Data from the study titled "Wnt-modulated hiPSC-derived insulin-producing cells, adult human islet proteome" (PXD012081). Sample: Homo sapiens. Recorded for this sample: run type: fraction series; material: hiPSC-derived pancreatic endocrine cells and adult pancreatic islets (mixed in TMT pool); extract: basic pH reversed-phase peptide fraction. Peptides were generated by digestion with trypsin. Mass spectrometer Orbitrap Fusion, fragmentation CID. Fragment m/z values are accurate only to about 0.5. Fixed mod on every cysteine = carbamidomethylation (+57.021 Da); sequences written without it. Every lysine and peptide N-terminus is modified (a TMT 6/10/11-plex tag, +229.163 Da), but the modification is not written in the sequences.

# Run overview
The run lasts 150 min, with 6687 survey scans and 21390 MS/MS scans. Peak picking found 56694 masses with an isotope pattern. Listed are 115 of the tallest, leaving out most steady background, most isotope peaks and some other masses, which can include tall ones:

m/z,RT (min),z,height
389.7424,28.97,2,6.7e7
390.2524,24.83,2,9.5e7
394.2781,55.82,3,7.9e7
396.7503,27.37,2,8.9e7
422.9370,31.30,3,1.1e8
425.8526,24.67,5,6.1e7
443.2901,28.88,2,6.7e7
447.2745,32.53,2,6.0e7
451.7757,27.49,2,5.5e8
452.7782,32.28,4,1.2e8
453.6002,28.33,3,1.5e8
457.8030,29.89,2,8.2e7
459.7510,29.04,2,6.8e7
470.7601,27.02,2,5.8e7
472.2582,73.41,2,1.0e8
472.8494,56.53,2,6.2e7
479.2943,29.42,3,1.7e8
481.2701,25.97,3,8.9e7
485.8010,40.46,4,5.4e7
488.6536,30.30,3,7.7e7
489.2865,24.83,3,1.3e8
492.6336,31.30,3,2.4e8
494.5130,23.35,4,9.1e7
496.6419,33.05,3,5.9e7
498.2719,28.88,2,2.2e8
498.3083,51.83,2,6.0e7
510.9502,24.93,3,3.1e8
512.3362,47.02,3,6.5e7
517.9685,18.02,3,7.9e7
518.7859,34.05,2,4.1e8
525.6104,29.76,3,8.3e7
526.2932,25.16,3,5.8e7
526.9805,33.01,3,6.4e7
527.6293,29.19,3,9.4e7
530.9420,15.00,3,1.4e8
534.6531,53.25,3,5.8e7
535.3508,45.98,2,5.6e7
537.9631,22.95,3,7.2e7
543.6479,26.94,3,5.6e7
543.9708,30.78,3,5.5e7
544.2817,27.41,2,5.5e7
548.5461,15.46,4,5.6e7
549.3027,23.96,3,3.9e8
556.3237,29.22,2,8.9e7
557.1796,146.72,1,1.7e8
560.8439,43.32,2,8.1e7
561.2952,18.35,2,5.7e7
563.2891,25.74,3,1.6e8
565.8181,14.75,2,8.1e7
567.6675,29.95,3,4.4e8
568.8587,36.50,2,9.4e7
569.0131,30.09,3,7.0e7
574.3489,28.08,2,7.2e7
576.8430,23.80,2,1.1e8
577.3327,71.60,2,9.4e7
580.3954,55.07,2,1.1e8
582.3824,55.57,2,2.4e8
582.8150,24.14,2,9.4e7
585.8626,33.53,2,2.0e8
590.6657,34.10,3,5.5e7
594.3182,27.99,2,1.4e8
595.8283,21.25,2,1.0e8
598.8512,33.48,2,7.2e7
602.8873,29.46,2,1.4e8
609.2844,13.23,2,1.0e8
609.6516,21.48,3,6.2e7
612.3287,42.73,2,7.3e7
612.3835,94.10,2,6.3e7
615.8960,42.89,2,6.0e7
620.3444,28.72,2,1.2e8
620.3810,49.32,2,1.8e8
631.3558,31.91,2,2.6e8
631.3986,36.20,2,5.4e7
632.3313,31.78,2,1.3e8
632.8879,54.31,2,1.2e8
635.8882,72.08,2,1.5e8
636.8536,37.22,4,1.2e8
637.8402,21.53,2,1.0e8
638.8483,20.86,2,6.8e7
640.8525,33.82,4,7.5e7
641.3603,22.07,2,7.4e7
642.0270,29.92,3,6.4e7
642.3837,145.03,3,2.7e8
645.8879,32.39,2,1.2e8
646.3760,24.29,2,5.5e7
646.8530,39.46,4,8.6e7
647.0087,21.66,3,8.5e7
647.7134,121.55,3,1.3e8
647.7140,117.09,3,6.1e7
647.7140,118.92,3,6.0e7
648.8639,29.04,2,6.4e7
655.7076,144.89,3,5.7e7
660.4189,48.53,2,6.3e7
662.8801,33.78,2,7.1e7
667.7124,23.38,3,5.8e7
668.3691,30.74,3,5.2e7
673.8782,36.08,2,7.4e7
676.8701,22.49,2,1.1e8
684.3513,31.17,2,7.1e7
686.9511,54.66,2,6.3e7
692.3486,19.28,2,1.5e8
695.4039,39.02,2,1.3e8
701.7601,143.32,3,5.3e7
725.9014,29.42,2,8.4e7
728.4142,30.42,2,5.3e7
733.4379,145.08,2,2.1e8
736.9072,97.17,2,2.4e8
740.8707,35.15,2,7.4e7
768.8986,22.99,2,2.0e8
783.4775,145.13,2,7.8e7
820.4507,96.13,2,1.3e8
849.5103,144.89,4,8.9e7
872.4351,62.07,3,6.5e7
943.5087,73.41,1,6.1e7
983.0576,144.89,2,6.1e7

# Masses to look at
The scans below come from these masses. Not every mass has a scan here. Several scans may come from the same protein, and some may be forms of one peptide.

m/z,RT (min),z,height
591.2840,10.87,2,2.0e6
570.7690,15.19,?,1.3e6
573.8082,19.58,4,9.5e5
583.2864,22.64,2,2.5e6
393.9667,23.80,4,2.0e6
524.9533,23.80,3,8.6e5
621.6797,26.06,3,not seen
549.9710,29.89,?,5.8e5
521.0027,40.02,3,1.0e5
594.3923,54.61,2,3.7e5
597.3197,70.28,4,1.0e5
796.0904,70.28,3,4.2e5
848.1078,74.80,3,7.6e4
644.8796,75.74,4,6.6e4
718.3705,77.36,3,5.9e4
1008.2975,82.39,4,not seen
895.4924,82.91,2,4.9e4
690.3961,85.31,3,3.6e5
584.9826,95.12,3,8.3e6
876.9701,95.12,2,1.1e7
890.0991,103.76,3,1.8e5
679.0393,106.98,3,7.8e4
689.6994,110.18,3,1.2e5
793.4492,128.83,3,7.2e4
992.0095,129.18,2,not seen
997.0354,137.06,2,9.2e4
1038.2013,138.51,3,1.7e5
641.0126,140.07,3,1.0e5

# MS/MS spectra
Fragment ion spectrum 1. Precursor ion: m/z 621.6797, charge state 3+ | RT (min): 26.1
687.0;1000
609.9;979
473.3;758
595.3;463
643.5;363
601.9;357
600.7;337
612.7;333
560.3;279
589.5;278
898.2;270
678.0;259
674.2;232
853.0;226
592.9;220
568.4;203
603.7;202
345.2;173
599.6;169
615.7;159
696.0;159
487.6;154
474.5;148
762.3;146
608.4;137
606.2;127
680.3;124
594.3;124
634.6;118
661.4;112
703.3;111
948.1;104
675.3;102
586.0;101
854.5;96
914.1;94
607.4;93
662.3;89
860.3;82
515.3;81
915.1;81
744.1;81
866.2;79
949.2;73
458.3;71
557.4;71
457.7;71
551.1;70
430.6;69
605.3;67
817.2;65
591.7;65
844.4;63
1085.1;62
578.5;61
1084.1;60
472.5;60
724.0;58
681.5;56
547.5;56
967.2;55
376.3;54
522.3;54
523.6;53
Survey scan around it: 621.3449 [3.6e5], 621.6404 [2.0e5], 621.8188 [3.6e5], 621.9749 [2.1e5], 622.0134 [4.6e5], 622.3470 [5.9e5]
Ion assignments:
- y1 +K, 376.3
- y2 +P, 473.3
- y3 +S, 560.3
- y4 +T, 661.4
- y5 +T, 762.3
- b6, 860.3
- b6++, 430.6
- b7++ +L, 487.6
- b9++ +QT, 601.9
- b11++ +TS, 696.0
- y8-H2O++, 557.4
- b9-H2O++, 592.9
- b10-H2O++, 643.5
- b11-H2O++, 687.0
- prec-H2O+++, 615.7
- y2 isotope, 474.5
Best hit: EGSTQQLQTTSPK (confidence 95%)
Source protein: RNA-binding protein 26 (RBM26, Q5T8P6)

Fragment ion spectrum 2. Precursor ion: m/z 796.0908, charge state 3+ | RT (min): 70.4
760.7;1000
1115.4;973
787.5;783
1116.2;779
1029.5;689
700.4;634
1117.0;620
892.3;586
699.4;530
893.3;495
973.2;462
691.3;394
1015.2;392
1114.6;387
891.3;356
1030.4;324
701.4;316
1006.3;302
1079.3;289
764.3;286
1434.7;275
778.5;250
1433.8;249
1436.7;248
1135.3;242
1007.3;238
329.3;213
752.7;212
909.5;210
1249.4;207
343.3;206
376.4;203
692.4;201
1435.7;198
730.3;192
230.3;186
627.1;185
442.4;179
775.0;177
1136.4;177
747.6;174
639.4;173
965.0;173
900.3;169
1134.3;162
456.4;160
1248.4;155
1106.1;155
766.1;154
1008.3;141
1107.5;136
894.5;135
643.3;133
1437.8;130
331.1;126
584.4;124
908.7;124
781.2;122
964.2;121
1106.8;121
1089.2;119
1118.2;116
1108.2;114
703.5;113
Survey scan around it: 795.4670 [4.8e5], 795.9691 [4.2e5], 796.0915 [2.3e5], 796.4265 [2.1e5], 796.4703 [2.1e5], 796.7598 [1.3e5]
Ion assignments:
- y1 +K, 376.4
- y8++, 627.1
- y9++ +Q, 691.3
- y10++ +I, 747.6
- y13++ +QCY, 973.2
- y14++ +I, 1029.5
- b1 +V, 329.3
- b2 +I, 442.4
- b4 +QC, 730.3
- b14++, 1006.3
- y13-H2O++, 964.2
Best hit: VIQCYIQYGNEEQRK (confidence 99%)
Source protein: Pumilio homolog 3 (PUM3, Q15397)

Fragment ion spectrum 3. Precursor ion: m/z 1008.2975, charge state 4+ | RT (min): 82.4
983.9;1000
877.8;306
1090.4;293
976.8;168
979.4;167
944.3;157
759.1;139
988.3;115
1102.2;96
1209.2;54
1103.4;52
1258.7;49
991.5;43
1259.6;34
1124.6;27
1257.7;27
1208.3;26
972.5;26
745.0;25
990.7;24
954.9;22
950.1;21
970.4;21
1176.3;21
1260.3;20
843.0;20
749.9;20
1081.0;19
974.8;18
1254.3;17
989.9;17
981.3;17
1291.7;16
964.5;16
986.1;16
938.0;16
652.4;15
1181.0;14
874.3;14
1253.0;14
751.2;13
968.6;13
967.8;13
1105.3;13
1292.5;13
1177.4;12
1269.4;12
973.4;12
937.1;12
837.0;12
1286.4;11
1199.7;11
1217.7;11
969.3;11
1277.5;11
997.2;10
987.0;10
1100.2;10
Ion assignments:
- y6, 1176.3
- y14++, 990.7
- y16++ +PT, 1090.4
- y19++ +PAS[+79.9663], 1257.7
- b5, 745.0
- b8 +ELD, 1102.2
- b10++ +GK, 759.1
- b12++ +PA, 843.0
- y17-H3PO4++, 1124.6
- y19-H3PO4++, 1208.3
- y21-H3PO4+++, 944.3
- b13-H3PO4++, 877.8
- y21+++ or b15-H3PO4++, 976.8
- prec-H3PO4++++, 983.9
- y6 isotope, 1177.4
Best hit: STAQQELDGKPAS[+79.9663]PTPVIVASHTANKEEK (confidence 55%) or STAQQELDGKPASPT[+79.9663]PVIVASHTANKEEK (confidence 30%)
Source protein: Coatomer subunit beta' (COPB2, P35606)

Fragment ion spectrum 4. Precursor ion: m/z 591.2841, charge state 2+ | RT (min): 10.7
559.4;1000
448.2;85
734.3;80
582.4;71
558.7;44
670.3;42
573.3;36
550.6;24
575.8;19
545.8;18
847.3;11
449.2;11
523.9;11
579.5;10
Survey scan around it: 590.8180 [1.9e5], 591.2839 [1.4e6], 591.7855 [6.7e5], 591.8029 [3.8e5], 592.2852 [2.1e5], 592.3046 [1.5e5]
Ion assignments:
- y3 +LCR, 448.2
- b5, 734.3
- prec-H2O++, 582.4
- y3 isotope, 449.2
Best hit: NM[+15.9949]GADLCR (confidence 90%)
Source protein: Procollagen-lysine,2-oxoglutarate 5-dioxygenase 1 (PLOD1, Q02809)

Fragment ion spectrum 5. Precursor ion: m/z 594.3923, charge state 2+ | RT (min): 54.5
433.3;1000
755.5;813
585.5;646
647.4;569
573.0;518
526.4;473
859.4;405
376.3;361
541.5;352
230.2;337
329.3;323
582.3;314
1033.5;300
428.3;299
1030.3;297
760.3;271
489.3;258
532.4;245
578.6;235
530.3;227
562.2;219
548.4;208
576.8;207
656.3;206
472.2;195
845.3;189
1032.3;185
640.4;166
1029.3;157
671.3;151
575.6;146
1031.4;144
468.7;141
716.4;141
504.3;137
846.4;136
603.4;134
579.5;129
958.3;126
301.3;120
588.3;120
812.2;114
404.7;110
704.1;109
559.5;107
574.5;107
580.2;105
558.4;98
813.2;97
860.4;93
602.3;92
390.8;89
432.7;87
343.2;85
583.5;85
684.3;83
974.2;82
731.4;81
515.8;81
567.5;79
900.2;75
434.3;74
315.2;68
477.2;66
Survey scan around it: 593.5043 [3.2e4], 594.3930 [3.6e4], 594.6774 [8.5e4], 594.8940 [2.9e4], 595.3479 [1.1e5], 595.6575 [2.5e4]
Ion assignments:
- y1 +K, 376.3
- y2 +G, 433.3
- y3 +D, 548.4
- y4 +V, 647.4
- y6 +VL, 859.4
- b1 +V, 329.3
- b2 +V, 428.3
- b3 +L, 541.5
- b4 +V, 640.4
- b5 +D, 755.5
- y3-H2O, 530.3
- y4-H2O++, 315.2
- a1, 301.3
- prec-H2O++, 585.5
- y2 isotope, 434.3
- y6 isotope, 860.4
Best hit: VVLVDGK (confidence 99%)
Source protein: Ankyrin repeat and SAM domain-containing protein 1A (ANKS1A, Q92625)

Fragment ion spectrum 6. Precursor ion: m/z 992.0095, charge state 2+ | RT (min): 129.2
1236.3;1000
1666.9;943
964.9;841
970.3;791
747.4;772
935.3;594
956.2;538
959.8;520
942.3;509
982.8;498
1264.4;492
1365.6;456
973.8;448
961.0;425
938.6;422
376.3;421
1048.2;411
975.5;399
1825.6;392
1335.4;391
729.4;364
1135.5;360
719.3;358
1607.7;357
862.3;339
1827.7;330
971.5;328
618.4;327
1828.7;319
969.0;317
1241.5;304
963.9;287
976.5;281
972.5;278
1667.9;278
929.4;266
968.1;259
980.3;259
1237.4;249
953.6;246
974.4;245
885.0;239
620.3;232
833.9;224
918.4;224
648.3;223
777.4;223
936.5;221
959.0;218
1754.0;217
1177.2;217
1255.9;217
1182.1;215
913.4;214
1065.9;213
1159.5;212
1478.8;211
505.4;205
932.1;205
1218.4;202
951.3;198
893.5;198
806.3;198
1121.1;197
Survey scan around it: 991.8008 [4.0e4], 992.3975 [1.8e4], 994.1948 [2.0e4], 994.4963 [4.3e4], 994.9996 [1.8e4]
Ion assignments:
- y1 +K, 376.3
- y2 +E, 505.4
- y3 +I, 618.4
- y4 +E, 747.4
- y5 +D, 862.3
- y6 +W, 1048.2
- y7 +E, 1177.2
- y8 +S, 1264.4
- y9 +A, 1335.4
- y12 +PSF, 1666.9
- y12++, 833.9
- b4, 648.3
- b5 +A, 719.3
- b6 +S, 806.3
- b7 +E, 935.3
- b9 +WD, 1236.3
- b10 +E, 1365.6
- b11 +I, 1478.8
- b12 +E, 1607.7
- y7-H2O, 1159.5
- b9-H2O, 1218.4
- a4, 620.3
- prec-H2O++, 982.8
- b7 isotope, 936.5
- b9 isotope, 1237.4
- y12 isotope, 1667.9
Best hit: SPSFASEWDEIEK (confidence 99%)
Source protein: Ankyrin repeat and SAM domain-containing protein 1A (ANKS1A, Q92625)

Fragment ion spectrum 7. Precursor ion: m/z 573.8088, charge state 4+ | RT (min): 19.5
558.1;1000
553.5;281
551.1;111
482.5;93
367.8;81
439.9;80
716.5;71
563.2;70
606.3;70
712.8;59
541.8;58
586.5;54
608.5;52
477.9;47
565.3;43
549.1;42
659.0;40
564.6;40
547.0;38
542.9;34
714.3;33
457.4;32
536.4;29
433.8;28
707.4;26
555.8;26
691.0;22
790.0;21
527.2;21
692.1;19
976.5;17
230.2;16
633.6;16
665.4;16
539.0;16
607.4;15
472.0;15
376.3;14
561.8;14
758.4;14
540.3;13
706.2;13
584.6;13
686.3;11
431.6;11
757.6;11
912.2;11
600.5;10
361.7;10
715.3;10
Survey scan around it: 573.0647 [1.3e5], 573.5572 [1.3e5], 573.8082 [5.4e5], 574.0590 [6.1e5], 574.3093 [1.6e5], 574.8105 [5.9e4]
Ion assignments:
- y3 +ETK, 606.3
- y4++ +K, 482.5
- y5++ +H, 551.1
- y6++ +D, 608.5
- y7++ +T, 659.0
- y7+++, 439.9
- y8++ +D, 716.5
- y9++ +M[+15.9949], 790.0
- y9+++, 527.2
- b2 +NI, 457.4
- b3 +E, 586.5
- b4 +Q, 714.3
- a3, 558.1
- y3 isotope, 607.4
- b4 isotope, 715.3
Best hit: NIEQM[+15.9949]DTDHKETK (confidence 99%)
Source protein: Thyroid receptor-interacting protein 11 (TRIP11, Q15643)

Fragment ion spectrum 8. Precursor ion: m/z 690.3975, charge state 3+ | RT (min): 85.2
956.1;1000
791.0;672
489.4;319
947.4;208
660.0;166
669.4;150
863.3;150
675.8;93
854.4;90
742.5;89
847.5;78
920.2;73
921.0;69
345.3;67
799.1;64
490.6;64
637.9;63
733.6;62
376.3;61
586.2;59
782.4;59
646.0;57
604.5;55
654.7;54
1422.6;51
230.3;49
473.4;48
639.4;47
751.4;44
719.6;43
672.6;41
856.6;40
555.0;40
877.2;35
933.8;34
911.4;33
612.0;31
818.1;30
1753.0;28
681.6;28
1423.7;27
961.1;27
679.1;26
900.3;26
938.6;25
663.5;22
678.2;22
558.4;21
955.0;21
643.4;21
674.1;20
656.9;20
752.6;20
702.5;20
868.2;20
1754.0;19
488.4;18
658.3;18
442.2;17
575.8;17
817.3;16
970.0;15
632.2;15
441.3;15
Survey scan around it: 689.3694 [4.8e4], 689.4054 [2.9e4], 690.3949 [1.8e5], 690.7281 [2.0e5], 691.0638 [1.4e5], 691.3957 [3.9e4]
Ion assignments:
- y1 +K, 376.3
- y2 +L, 489.4
- y3 +D, 604.5
- y4 +F, 751.4
- y5++ +K, 555.0
- y6++ +N, 612.0
- y8++ +TC, 742.5
- y9++ +L, 799.1
- y10++ +Q, 863.3
- b1 +D, 345.3
- b2 +Q, 473.4
- b7++, 660.0
- b9++ +FD, 791.0
- b4-H2O, 669.4
- a3, 558.4
- y10-H2O++ or y10-NH3++, 854.4
- y2 isotope, 490.6
- y4 isotope, 752.6
Best hit: DQLTCNKFDLK (confidence 99%)
Source protein: Complement C3 (C3, P01024)

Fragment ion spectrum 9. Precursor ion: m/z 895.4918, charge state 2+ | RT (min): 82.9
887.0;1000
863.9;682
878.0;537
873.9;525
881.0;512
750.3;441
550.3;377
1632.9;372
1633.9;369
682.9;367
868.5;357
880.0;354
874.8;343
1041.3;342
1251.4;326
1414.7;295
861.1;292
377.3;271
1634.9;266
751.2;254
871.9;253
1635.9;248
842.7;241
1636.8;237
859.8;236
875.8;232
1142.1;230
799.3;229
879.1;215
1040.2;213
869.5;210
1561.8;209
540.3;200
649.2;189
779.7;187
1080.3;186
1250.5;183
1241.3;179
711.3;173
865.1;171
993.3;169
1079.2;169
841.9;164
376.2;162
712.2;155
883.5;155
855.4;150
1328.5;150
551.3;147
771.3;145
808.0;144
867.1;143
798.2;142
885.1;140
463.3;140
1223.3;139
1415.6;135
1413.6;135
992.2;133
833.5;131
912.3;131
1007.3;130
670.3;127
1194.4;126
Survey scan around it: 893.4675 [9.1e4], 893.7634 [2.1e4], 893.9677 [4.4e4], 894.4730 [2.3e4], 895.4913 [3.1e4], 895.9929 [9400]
Ion assignments:
- y1 +K, 376.2
- y2 +S, 463.3
- y3 +S, 550.3
- y4 +V, 649.2
- y5 +T, 750.3
- y10, 1250.5
- y11 +Y, 1413.6
- b1 +F, 377.3
- b2 +Y, 540.3
- b4 +GN, 711.3
- b11, 1414.7
- a6, 883.5
- y3 isotope, 551.3
- y5 isotope, 751.2
- b11 isotope, 1415.6
Best hit: FYGNSLETVSSK (confidence 99%)
Source protein: Probable ATP-dependent RNA helicase DDX60 (DDX60, Q8IY21)

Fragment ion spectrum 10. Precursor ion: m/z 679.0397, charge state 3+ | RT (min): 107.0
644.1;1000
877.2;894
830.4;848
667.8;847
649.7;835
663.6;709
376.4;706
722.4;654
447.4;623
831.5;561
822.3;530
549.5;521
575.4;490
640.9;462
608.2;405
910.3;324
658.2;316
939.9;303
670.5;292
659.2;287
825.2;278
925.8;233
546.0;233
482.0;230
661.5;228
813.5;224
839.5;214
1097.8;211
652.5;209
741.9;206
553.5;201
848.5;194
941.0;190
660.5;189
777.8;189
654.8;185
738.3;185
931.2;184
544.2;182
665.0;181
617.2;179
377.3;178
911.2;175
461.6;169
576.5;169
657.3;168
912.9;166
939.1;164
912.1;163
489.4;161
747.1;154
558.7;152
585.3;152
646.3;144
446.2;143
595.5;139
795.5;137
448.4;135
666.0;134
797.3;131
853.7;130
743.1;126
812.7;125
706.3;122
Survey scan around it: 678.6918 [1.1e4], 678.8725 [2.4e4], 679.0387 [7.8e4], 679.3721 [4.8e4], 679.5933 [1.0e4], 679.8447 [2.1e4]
Ion assignments:
- y1 +K, 376.4
- y2 +A, 447.4
- y3 +Q, 575.4
- b3 +IQN, 585.3
- b9++, 649.7
- b12++ +YQA, 830.4
- y1 isotope, 377.3
- y2 isotope, 448.4
- y3 isotope, 576.5
Best hit: IQNPDLWNSYQAK (confidence 90%)
Source protein: Protein mono-ADP-ribosyltransferase PARP14 (PARP14, Q460N5)

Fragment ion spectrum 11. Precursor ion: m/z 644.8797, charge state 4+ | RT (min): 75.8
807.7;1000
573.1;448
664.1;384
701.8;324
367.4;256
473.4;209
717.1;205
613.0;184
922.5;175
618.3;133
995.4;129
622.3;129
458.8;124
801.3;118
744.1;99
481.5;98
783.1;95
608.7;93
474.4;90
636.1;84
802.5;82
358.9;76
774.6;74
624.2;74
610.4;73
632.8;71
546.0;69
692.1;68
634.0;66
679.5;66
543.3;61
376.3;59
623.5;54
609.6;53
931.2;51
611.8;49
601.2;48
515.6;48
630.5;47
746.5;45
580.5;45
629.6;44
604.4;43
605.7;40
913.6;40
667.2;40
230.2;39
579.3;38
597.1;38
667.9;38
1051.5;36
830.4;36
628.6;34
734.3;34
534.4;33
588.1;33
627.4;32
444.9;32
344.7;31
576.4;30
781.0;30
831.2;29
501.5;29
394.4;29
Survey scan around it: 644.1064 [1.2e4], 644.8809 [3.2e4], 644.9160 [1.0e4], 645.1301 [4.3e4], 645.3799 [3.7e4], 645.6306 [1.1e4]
Ion assignments:
- y1 +K, 376.3
- y2++ +K, 367.4
- y4++ +LD, 481.5
- y8++, 717.1
- y9++ +D, 774.6
- y10++ +L, 831.2
- y12++ +AE, 931.2
- y13++ +E, 995.4
- y13+++, 664.1
- b4++, 458.8
- b6++ +LD, 573.1
- b7++ +V, 622.3
- b8++ +N, 679.5
- b9++ +E, 744.1
Best hit: KEAELDVNEELDKK (confidence 99%)
Source protein: Platelet-activating factor acetylhydrolase IB subunit beta (PAFAH1B1, P43034)

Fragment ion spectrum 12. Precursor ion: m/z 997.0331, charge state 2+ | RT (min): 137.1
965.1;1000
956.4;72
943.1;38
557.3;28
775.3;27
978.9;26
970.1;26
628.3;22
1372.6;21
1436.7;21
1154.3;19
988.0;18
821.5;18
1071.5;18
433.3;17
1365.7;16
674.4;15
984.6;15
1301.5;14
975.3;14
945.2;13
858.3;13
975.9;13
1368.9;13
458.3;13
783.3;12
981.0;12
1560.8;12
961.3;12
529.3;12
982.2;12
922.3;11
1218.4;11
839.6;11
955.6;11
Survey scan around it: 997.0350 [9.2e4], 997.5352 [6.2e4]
Ion assignments:
- y2 +GK, 433.3
- y4 +LQ, 674.4
- y5 +F, 821.5
- y10, 1436.7
- b2 +NN, 458.3
- b3 +V, 557.3
- b4 +A, 628.3
- b5 +F, 775.3
- a3, 529.3
Best hit: NNVAFM[+15.9949]SYFLQGK (confidence 90%)
Source protein: Coatomer subunit beta' (COPB2, P35606)

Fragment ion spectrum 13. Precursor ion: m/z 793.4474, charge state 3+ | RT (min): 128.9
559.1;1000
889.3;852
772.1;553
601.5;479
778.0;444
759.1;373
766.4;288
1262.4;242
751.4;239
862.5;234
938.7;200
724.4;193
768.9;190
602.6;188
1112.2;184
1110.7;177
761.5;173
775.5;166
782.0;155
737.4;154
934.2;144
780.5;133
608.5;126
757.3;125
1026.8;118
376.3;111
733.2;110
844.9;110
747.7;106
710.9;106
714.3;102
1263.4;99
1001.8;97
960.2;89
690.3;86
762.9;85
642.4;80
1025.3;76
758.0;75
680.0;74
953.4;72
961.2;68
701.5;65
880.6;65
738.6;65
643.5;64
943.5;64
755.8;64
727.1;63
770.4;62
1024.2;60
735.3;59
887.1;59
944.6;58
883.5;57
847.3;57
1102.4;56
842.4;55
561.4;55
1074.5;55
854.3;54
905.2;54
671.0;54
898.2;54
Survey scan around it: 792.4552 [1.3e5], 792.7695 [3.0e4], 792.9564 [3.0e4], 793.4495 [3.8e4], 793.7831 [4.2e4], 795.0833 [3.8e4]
Ion assignments:
- y1 +K, 376.3
- y4 +GQE, 690.3
- y5 +A, 761.5
- y6 +T, 862.5
- y11++, 762.9
- b5, 1001.8
- b6++ +N[+0.9840], 559.1
- b7++ +V, 608.5
- b8++ +W, 701.5
- b9++ +D, 759.1
- b11++ +TA, 844.9
Best hit: GPIKFN[+0.9840]VWDTAGQEK (confidence 95%)
Source protein: GTP-binding nuclear protein Ran (RAN, P62826)

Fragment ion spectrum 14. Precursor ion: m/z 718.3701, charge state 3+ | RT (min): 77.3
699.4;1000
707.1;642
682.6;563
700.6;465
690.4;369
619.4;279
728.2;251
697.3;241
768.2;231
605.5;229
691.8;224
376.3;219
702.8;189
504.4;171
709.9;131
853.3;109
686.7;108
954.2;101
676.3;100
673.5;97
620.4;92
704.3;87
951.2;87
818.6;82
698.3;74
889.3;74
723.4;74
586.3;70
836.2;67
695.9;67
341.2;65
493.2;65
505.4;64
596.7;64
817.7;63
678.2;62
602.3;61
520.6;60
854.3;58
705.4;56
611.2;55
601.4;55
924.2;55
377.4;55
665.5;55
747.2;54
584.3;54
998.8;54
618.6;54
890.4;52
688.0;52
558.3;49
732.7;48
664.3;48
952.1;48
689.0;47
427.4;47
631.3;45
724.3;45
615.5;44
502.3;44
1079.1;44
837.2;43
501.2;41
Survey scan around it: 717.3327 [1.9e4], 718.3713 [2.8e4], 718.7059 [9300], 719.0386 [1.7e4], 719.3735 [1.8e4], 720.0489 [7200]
Ion assignments:
- y1 +K, 376.3
- y2 +Q, 504.4
- y3 +D, 619.4
- y4 +A, 690.4
- y8++, 615.5
- y10++ +PQ, 728.2
- b3 +NLE, 586.3
- b4 +I, 699.4
- b11++, 768.2
- y3-H2O, 601.4
- y3-NH3, 602.3
- y1 isotope, 377.4
- y2 isotope, 505.4
- y3 isotope, 620.4
Best hit: NLEIPQDCTYADQK (confidence 99%)
Source protein: Probable ATP-dependent RNA helicase DDX60 (DDX60, Q8IY21)

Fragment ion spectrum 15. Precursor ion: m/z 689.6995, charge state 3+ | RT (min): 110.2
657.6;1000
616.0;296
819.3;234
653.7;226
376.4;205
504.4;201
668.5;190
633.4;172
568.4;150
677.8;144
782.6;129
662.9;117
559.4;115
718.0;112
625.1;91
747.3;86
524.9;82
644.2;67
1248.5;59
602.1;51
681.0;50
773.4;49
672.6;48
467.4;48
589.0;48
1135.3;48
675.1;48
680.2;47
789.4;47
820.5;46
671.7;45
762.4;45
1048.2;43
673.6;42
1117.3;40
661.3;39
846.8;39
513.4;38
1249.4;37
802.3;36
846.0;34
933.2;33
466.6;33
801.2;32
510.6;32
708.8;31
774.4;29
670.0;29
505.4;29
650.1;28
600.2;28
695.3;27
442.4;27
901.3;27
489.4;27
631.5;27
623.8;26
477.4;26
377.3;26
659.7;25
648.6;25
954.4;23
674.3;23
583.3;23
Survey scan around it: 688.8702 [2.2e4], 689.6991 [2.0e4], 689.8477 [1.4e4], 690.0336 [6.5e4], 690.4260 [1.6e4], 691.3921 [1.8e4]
Ion assignments:
- y1 +K, 376.4
- y2 +Q, 504.4
- y3 +E, 633.4
- y4 +E, 762.4
- y5 +G, 819.3
- b2 +IV, 442.4
- b3 +A, 513.4
- b4 +S, 600.2
- b5 +M[+15.9949], 747.3
- b7++ +WD, 524.9
- b9++ +SL, 625.1
- b10++ +G, 653.7
- b11++ +E, 718.0
- b12++ +E, 782.6
- b9-H2O++, 616.0
- b8-H2O++ or y8-NH3++, 559.4
- y1 isotope, 377.3
- y2 isotope, 505.4
- y5 isotope, 820.5
Best hit: IVASM[+15.9949]WDSLGEEQK (confidence 99%)
Source protein: TOX high mobility group box family member 4 (TOX4, O94842) (or a close relative)

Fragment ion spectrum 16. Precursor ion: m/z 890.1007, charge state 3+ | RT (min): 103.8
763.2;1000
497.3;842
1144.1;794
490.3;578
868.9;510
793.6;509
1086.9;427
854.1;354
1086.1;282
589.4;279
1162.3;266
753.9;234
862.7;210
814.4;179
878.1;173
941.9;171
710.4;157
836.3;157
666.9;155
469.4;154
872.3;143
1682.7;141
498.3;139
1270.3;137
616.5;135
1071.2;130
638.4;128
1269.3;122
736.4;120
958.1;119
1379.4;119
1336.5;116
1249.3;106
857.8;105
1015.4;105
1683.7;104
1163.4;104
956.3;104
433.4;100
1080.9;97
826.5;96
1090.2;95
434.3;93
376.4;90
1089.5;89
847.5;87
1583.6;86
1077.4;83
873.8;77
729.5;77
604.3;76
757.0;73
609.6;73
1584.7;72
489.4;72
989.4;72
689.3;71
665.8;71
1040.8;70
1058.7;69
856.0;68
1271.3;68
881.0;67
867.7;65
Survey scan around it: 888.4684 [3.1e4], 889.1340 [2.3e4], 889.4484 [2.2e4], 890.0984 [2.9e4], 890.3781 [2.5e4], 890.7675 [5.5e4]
Ion assignments:
- y1 +K, 376.4
- y2 +G, 433.4
- y3 +G, 490.3
- y4 +V, 589.4
- y5 +M[+15.9949], 736.4
- y6 +G, 793.6
- y7 +Y, 956.3
- y9++ +M[+15.9949]D, 609.6
- y10++ +G, 638.4
- y11++ +G, 666.9
- y12++ +S, 710.4
- y13++ +S, 753.9
- y15++ +GF, 856.0
- y20++, 1086.9
- b3 +GPI, 497.3
- b6 +PGY, 814.4
- b9 +GSG, 1015.4
- b12 +FSS, 1336.5
- b19++, 1040.8
- b20++ +V, 1090.2
- b11-H2O++, 616.5
- b18-H2O++, 958.1
- b20-H2O++, 1080.9
- a3, 469.4
- b3 isotope, 498.3
Best hit: GPIPGYGSGFSSGGM[+15.9949]DYGM[+15.9949]VGGK (confidence 99%)
Source protein: Trinucleotide repeat-containing gene 6B protein (TNRC6B, Q9UPQ9)

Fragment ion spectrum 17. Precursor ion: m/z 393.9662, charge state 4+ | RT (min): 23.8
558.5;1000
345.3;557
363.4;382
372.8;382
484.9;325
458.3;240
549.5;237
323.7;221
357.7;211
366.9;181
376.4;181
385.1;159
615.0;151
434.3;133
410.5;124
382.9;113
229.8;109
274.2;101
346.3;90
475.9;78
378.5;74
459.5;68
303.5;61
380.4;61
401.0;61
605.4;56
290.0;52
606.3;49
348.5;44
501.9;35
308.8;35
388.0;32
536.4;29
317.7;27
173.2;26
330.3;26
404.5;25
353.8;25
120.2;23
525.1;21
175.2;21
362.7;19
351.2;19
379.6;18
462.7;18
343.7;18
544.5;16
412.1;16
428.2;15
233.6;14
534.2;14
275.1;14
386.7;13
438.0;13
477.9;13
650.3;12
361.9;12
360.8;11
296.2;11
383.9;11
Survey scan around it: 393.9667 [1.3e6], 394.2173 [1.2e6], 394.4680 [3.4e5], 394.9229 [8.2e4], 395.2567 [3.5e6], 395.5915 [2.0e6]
Ion assignments:
- y1 +R, 175.2
- y2 +V, 274.2
- y3 +A, 345.3
- y4 +L, 458.3
- y4++, 229.8
- y5 +F, 605.4
- y5++, 303.5
- y6++ +T, 353.8
- b6++, 484.9
- b6+++, 323.7
- b7++ +F, 558.5
- b7+++, 372.8
- b8++ +L, 615.0
- b7-H2O++, 549.5
- b5++ or b9+++, 434.3
- immonium F, 120.2
Best hit: NRDHDTFLAVR (confidence 99%)
Source protein: Vesicular integral-membrane protein VIP36 (LMAN2, Q12907)

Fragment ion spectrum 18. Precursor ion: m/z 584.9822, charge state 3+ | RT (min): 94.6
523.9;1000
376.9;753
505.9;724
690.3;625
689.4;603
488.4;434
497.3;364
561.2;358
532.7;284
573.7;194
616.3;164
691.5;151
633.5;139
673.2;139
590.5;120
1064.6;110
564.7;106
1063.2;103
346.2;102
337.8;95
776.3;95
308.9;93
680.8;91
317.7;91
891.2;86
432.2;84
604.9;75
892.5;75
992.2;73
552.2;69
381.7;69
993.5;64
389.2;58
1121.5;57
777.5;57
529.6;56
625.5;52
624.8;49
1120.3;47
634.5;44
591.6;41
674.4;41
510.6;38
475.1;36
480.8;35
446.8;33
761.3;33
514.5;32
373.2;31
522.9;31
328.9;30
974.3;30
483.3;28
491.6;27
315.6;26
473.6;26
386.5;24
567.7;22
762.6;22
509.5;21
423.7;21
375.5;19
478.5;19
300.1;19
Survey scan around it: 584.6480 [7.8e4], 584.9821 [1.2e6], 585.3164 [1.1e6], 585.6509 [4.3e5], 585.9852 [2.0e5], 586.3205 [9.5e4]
Compared with scan 13, the neutral mass is about 625.40 Da lighter. The peaks in common include scan 13's y4 and y5. Moved by the same mass, divided by the ion's charge: scan 13's b11++ to 532.7 (b7++ here).
Ion assignments:
- y3 +QEK, 633.5
- y4 +G, 690.3
- y5 +A, 761.3
- y6++ +T, 432.2
- b1 +F, 376.9
- b3 +NV, 590.5
- b4 +W, 776.3
- b5 +D, 891.2
- b7 +TA, 1063.2
- b7++, 532.7
- b8++ +G, 561.2
- b9++ +Q, 624.8
- b10++ +E, 689.4
- y4-NH3, 673.2
- y8-NH3++ or y8-H2O++, 573.7
- b3 isotope, 591.6
- y3 isotope, 634.5
- y4 isotope, 691.5
- b4 isotope, 777.5
Best hit: FNVWDTAGQEK (confidence 99%)
Source protein: GTP-binding nuclear protein Ran (RAN, P62826)

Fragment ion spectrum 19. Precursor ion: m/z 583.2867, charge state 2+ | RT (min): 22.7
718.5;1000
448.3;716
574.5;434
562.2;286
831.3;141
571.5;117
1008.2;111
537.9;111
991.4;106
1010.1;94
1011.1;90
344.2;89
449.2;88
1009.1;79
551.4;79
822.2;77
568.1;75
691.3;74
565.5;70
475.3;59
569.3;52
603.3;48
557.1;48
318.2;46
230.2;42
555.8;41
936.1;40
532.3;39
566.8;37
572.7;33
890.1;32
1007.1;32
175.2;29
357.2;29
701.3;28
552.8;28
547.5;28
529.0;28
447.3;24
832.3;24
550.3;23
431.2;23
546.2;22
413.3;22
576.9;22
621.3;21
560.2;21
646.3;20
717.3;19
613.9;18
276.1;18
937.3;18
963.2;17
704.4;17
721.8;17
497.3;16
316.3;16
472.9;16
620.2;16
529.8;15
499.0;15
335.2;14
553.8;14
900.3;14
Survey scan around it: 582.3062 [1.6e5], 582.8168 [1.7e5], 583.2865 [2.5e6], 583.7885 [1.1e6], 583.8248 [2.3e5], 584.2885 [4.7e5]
Ion assignments:
- y1 +R, 175.2
- y3 +LC, 448.3
- y6 +GAD, 691.3
- b1 +N, 344.2
- b2 +M, 475.3
- b3 +G, 532.3
- b4 +A, 603.3
- b5 +D, 718.5
- b6 +L, 831.3
- b7 +C, 991.4
- y3-NH3, 431.2
- y4-NH3, 546.2
- b5-NH3, 701.3
- a2, 447.3
- prec-H2O++, 574.5
- y3 isotope, 449.2
- b6 isotope, 832.3
Best hit: NMGADLCR (confidence 99%)
Source protein: Procollagen-lysine,2-oxoglutarate 5-dioxygenase 1 (PLOD1, Q02809)

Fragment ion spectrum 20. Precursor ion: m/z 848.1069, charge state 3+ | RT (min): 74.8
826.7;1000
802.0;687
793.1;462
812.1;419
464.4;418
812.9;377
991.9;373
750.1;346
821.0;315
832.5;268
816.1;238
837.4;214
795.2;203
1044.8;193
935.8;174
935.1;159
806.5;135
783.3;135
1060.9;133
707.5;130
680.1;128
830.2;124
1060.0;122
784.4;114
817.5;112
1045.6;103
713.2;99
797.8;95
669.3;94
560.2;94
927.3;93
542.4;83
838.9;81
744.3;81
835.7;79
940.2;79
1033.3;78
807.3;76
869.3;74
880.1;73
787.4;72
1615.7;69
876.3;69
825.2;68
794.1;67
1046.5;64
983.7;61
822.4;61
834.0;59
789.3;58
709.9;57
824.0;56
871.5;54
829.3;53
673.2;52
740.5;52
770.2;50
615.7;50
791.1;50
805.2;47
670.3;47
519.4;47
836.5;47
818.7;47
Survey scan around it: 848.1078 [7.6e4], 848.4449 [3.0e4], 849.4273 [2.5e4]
Ion assignments:
- y4, 560.2
- y5 +I, 673.2
- y7 +PV, 869.3
- y14, 1615.7
- b4++, 464.4
- b6++ +GV, 542.4
- b8++ +FQ, 680.1
- b10++ +ED, 802.0
- b11++ +A, 837.4
- b13++ +PV, 935.8
- b14++ +I, 991.9
- b15++ +H, 1060.9
- b15+++, 707.5
- b16+++ +Q, 750.1
- y9-H2O++, 519.4
- b9++ or b16-H2O+++, 744.3
- b10-H2O++ or b17+++, 793.1
- b4 or b13-NH3++, 927.3
Best hit: QKPDGVFQEDAPVIHQEM[+15.9949] (confidence 99%)
Source protein: Complement C3 (C3, P01024)

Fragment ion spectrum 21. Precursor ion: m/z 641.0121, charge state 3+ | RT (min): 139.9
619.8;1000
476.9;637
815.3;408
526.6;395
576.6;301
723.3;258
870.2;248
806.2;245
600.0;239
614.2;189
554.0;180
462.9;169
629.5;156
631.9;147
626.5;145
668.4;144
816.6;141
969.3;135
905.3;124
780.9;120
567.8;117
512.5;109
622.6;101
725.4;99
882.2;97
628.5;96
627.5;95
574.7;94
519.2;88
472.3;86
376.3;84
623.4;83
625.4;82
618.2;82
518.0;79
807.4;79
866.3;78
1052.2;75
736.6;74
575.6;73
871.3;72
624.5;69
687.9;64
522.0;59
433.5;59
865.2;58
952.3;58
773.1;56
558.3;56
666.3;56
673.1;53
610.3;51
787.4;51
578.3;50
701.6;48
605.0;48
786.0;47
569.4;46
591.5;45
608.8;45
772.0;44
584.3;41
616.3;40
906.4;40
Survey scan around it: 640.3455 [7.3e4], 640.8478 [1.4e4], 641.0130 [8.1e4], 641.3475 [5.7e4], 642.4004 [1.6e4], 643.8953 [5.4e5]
Ion assignments:
- y5, 519.2
- y6 +F, 666.3
- y7 +G, 723.3
- y8 +M[+15.9949], 870.2
- y9 +V, 969.3
- y10++ +H, 554.0
- y13++ +PVF, 725.4
- b2 +IE, 472.3
- b4 +PV, 668.4
- b5 +F, 815.3
- b6++ +H, 476.9
- b7++ +V, 526.6
- b8++ +M[+15.9949], 600.0
- b9++ +G, 628.5
- y8 isotope, 871.3
Best hit: IEPVFHVM[+15.9949]GFSVTGR (confidence 99%)
Source protein: BOS complex subunit NOMO1 (NOMO1, Q15155) (or a close relative)

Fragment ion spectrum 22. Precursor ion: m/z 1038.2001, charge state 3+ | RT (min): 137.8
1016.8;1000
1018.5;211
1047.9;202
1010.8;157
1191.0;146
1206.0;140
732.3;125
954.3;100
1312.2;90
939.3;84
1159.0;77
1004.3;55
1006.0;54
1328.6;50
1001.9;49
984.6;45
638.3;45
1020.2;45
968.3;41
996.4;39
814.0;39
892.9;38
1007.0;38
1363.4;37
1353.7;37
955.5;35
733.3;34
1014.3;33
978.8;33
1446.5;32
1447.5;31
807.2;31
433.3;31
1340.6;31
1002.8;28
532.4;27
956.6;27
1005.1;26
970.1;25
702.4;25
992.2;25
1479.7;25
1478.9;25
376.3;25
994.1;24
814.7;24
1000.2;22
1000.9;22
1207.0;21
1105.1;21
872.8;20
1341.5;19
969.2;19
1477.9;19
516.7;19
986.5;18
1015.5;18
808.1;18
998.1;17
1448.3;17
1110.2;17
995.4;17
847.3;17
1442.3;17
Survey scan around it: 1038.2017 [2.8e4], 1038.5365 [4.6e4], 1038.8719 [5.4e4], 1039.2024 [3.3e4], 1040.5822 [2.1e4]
Ion assignments:
- y1 +K, 376.3
- y2 +G, 433.3
- y3 +V, 532.4
- y5 +SL, 732.3
- y11, 1328.6
- y18++, 1047.9
- y21++ +SND, 1206.0
- y23++ +PD, 1312.2
- b4, 702.4
- b7 +SND, 1018.5
- b14++, 892.9
- b16++ +PG, 970.1
- b20++, 1191.0
- b23++ +SLV, 1340.6
- y5 isotope, 733.3
Best hit: IM[+15.9949]PDSNDSPPAEREPGEVVDSLVGK (confidence 99%)
Source protein: Spindlin-1 (SPIN1, Q9Y657)

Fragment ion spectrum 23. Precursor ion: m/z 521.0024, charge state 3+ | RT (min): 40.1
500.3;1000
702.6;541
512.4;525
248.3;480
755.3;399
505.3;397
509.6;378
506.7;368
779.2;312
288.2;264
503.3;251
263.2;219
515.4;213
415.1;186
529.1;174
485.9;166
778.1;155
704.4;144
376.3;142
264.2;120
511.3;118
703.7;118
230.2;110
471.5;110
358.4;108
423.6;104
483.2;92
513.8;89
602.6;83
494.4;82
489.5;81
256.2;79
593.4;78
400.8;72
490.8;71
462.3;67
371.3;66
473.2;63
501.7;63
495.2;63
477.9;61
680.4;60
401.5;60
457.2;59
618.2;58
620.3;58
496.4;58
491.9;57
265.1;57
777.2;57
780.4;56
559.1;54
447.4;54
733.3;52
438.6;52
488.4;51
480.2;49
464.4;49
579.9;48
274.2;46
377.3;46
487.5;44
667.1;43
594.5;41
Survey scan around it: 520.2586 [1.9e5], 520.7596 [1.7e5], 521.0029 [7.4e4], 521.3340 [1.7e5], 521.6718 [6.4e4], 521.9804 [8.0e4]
Ion assignments:
- y1 +K, 376.3
- y2 +E, 505.3
- y3 +D, 620.3
- y4 +I, 733.3
- y5++ +I, 423.6
- y6++ +K, 602.6
- b4++, 471.5
- b5++ +D, 529.1
- b3++ or y5-H2O++, 415.1
- y1 isotope, 377.3
Best hit: QKIIDEK (confidence 85%)
Source protein: Probable ATP-dependent RNA helicase DDX60 (DDX60, Q8IY21)

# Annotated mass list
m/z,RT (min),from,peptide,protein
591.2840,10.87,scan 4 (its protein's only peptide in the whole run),NM[+15.9949]GADLCR,PLOD1 (rests on one peptide)
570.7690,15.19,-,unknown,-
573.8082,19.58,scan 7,NIEQM[+15.9949]DTDHKETK,TRIP11
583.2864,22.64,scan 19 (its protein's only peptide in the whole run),NMGADLCR,PLOD1 (rests on one peptide)
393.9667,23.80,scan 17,NRDHDTFLAVR,LMAN2
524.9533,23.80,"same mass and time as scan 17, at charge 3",NRDHDTFLAVR,LMAN2
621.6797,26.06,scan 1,EGSTQQLQTTSPK,RBM26
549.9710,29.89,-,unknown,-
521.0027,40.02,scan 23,QKIIDEK,DDX60
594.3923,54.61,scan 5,VVLVDGK,ANKS1A
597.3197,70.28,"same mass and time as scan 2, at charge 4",VIQCYIQYGNEEQRK,PUM3
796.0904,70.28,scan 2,VIQCYIQYGNEEQRK,PUM3
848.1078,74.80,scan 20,QKPDGVFQEDAPVIHQEM[+15.9949],C3
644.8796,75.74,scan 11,KEAELDVNEELDKK,PAFAH1B1
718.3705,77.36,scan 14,NLEIPQDCTYADQK,DDX60
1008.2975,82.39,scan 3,STAQQELDGKPAS[+79.9663]PTPVIVASHTANKEEK (site uncertain),COPB2
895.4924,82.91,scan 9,FYGNSLETVSSK,DDX60
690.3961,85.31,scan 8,DQLTCNKFDLK,C3
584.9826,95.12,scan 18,FNVWDTAGQEK,RAN
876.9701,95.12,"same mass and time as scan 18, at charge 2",FNVWDTAGQEK,RAN
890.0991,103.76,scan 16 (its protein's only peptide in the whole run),GPIPGYGSGFSSGGM[+15.9949]DYGM[+15.9949]VGGK,TNRC6B (rests on one peptide)
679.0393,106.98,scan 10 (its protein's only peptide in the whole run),IQNPDLWNSYQAK,PARP14 (rests on one peptide)
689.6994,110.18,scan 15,IVASM[+15.9949]WDSLGEEQK,TOX4 (or a close relative)
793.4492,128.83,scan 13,GPIKFN[+0.9840]VWDTAGQEK,RAN
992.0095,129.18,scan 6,SPSFASEWDEIEK,ANKS1A
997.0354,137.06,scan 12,NNVAFM[+15.9949]SYFLQGK,COPB2
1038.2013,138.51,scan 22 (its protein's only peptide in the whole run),IM[+15.9949]PDSNDSPPAEREPGEVVDSLVGK,SPIN1 (rests on one peptide)
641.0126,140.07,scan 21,IEPVFHVM[+15.9949]GFSVTGR,NOMO1 (or a close relative)

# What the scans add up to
- Scans 3 and 12: 2 peptides of Coatomer subunit beta' (COPB2, P35606). These scans cover residues 725-737 and 847-875 of its 906 residues.
- Scans 5 and 6: 2 peptides of Ankyrin repeat and SAM domain-containing protein 1A (ANKS1A, Q92625). These scans cover residues 466-472 and 661-673 of its 1134 residues.
- Scans 8 and 20: 2 peptides of Complement C3 (C3, P01024). These scans cover residues 1112-1129 and 1354-1364 of its 1663 residues.
- Scans 9, 14 and 23: 3 peptides of Probable ATP-dependent RNA helicase DDX60 (DDX60, Q8IY21). These scans cover residues 541-552, 1183-1189 and 1217-1230 of its 1712 residues.
- Scans 13 and 18: 2 peptides of GTP-binding nuclear protein Ran (RAN, P62826). These scans cover residues 57-71 of its 216 residues.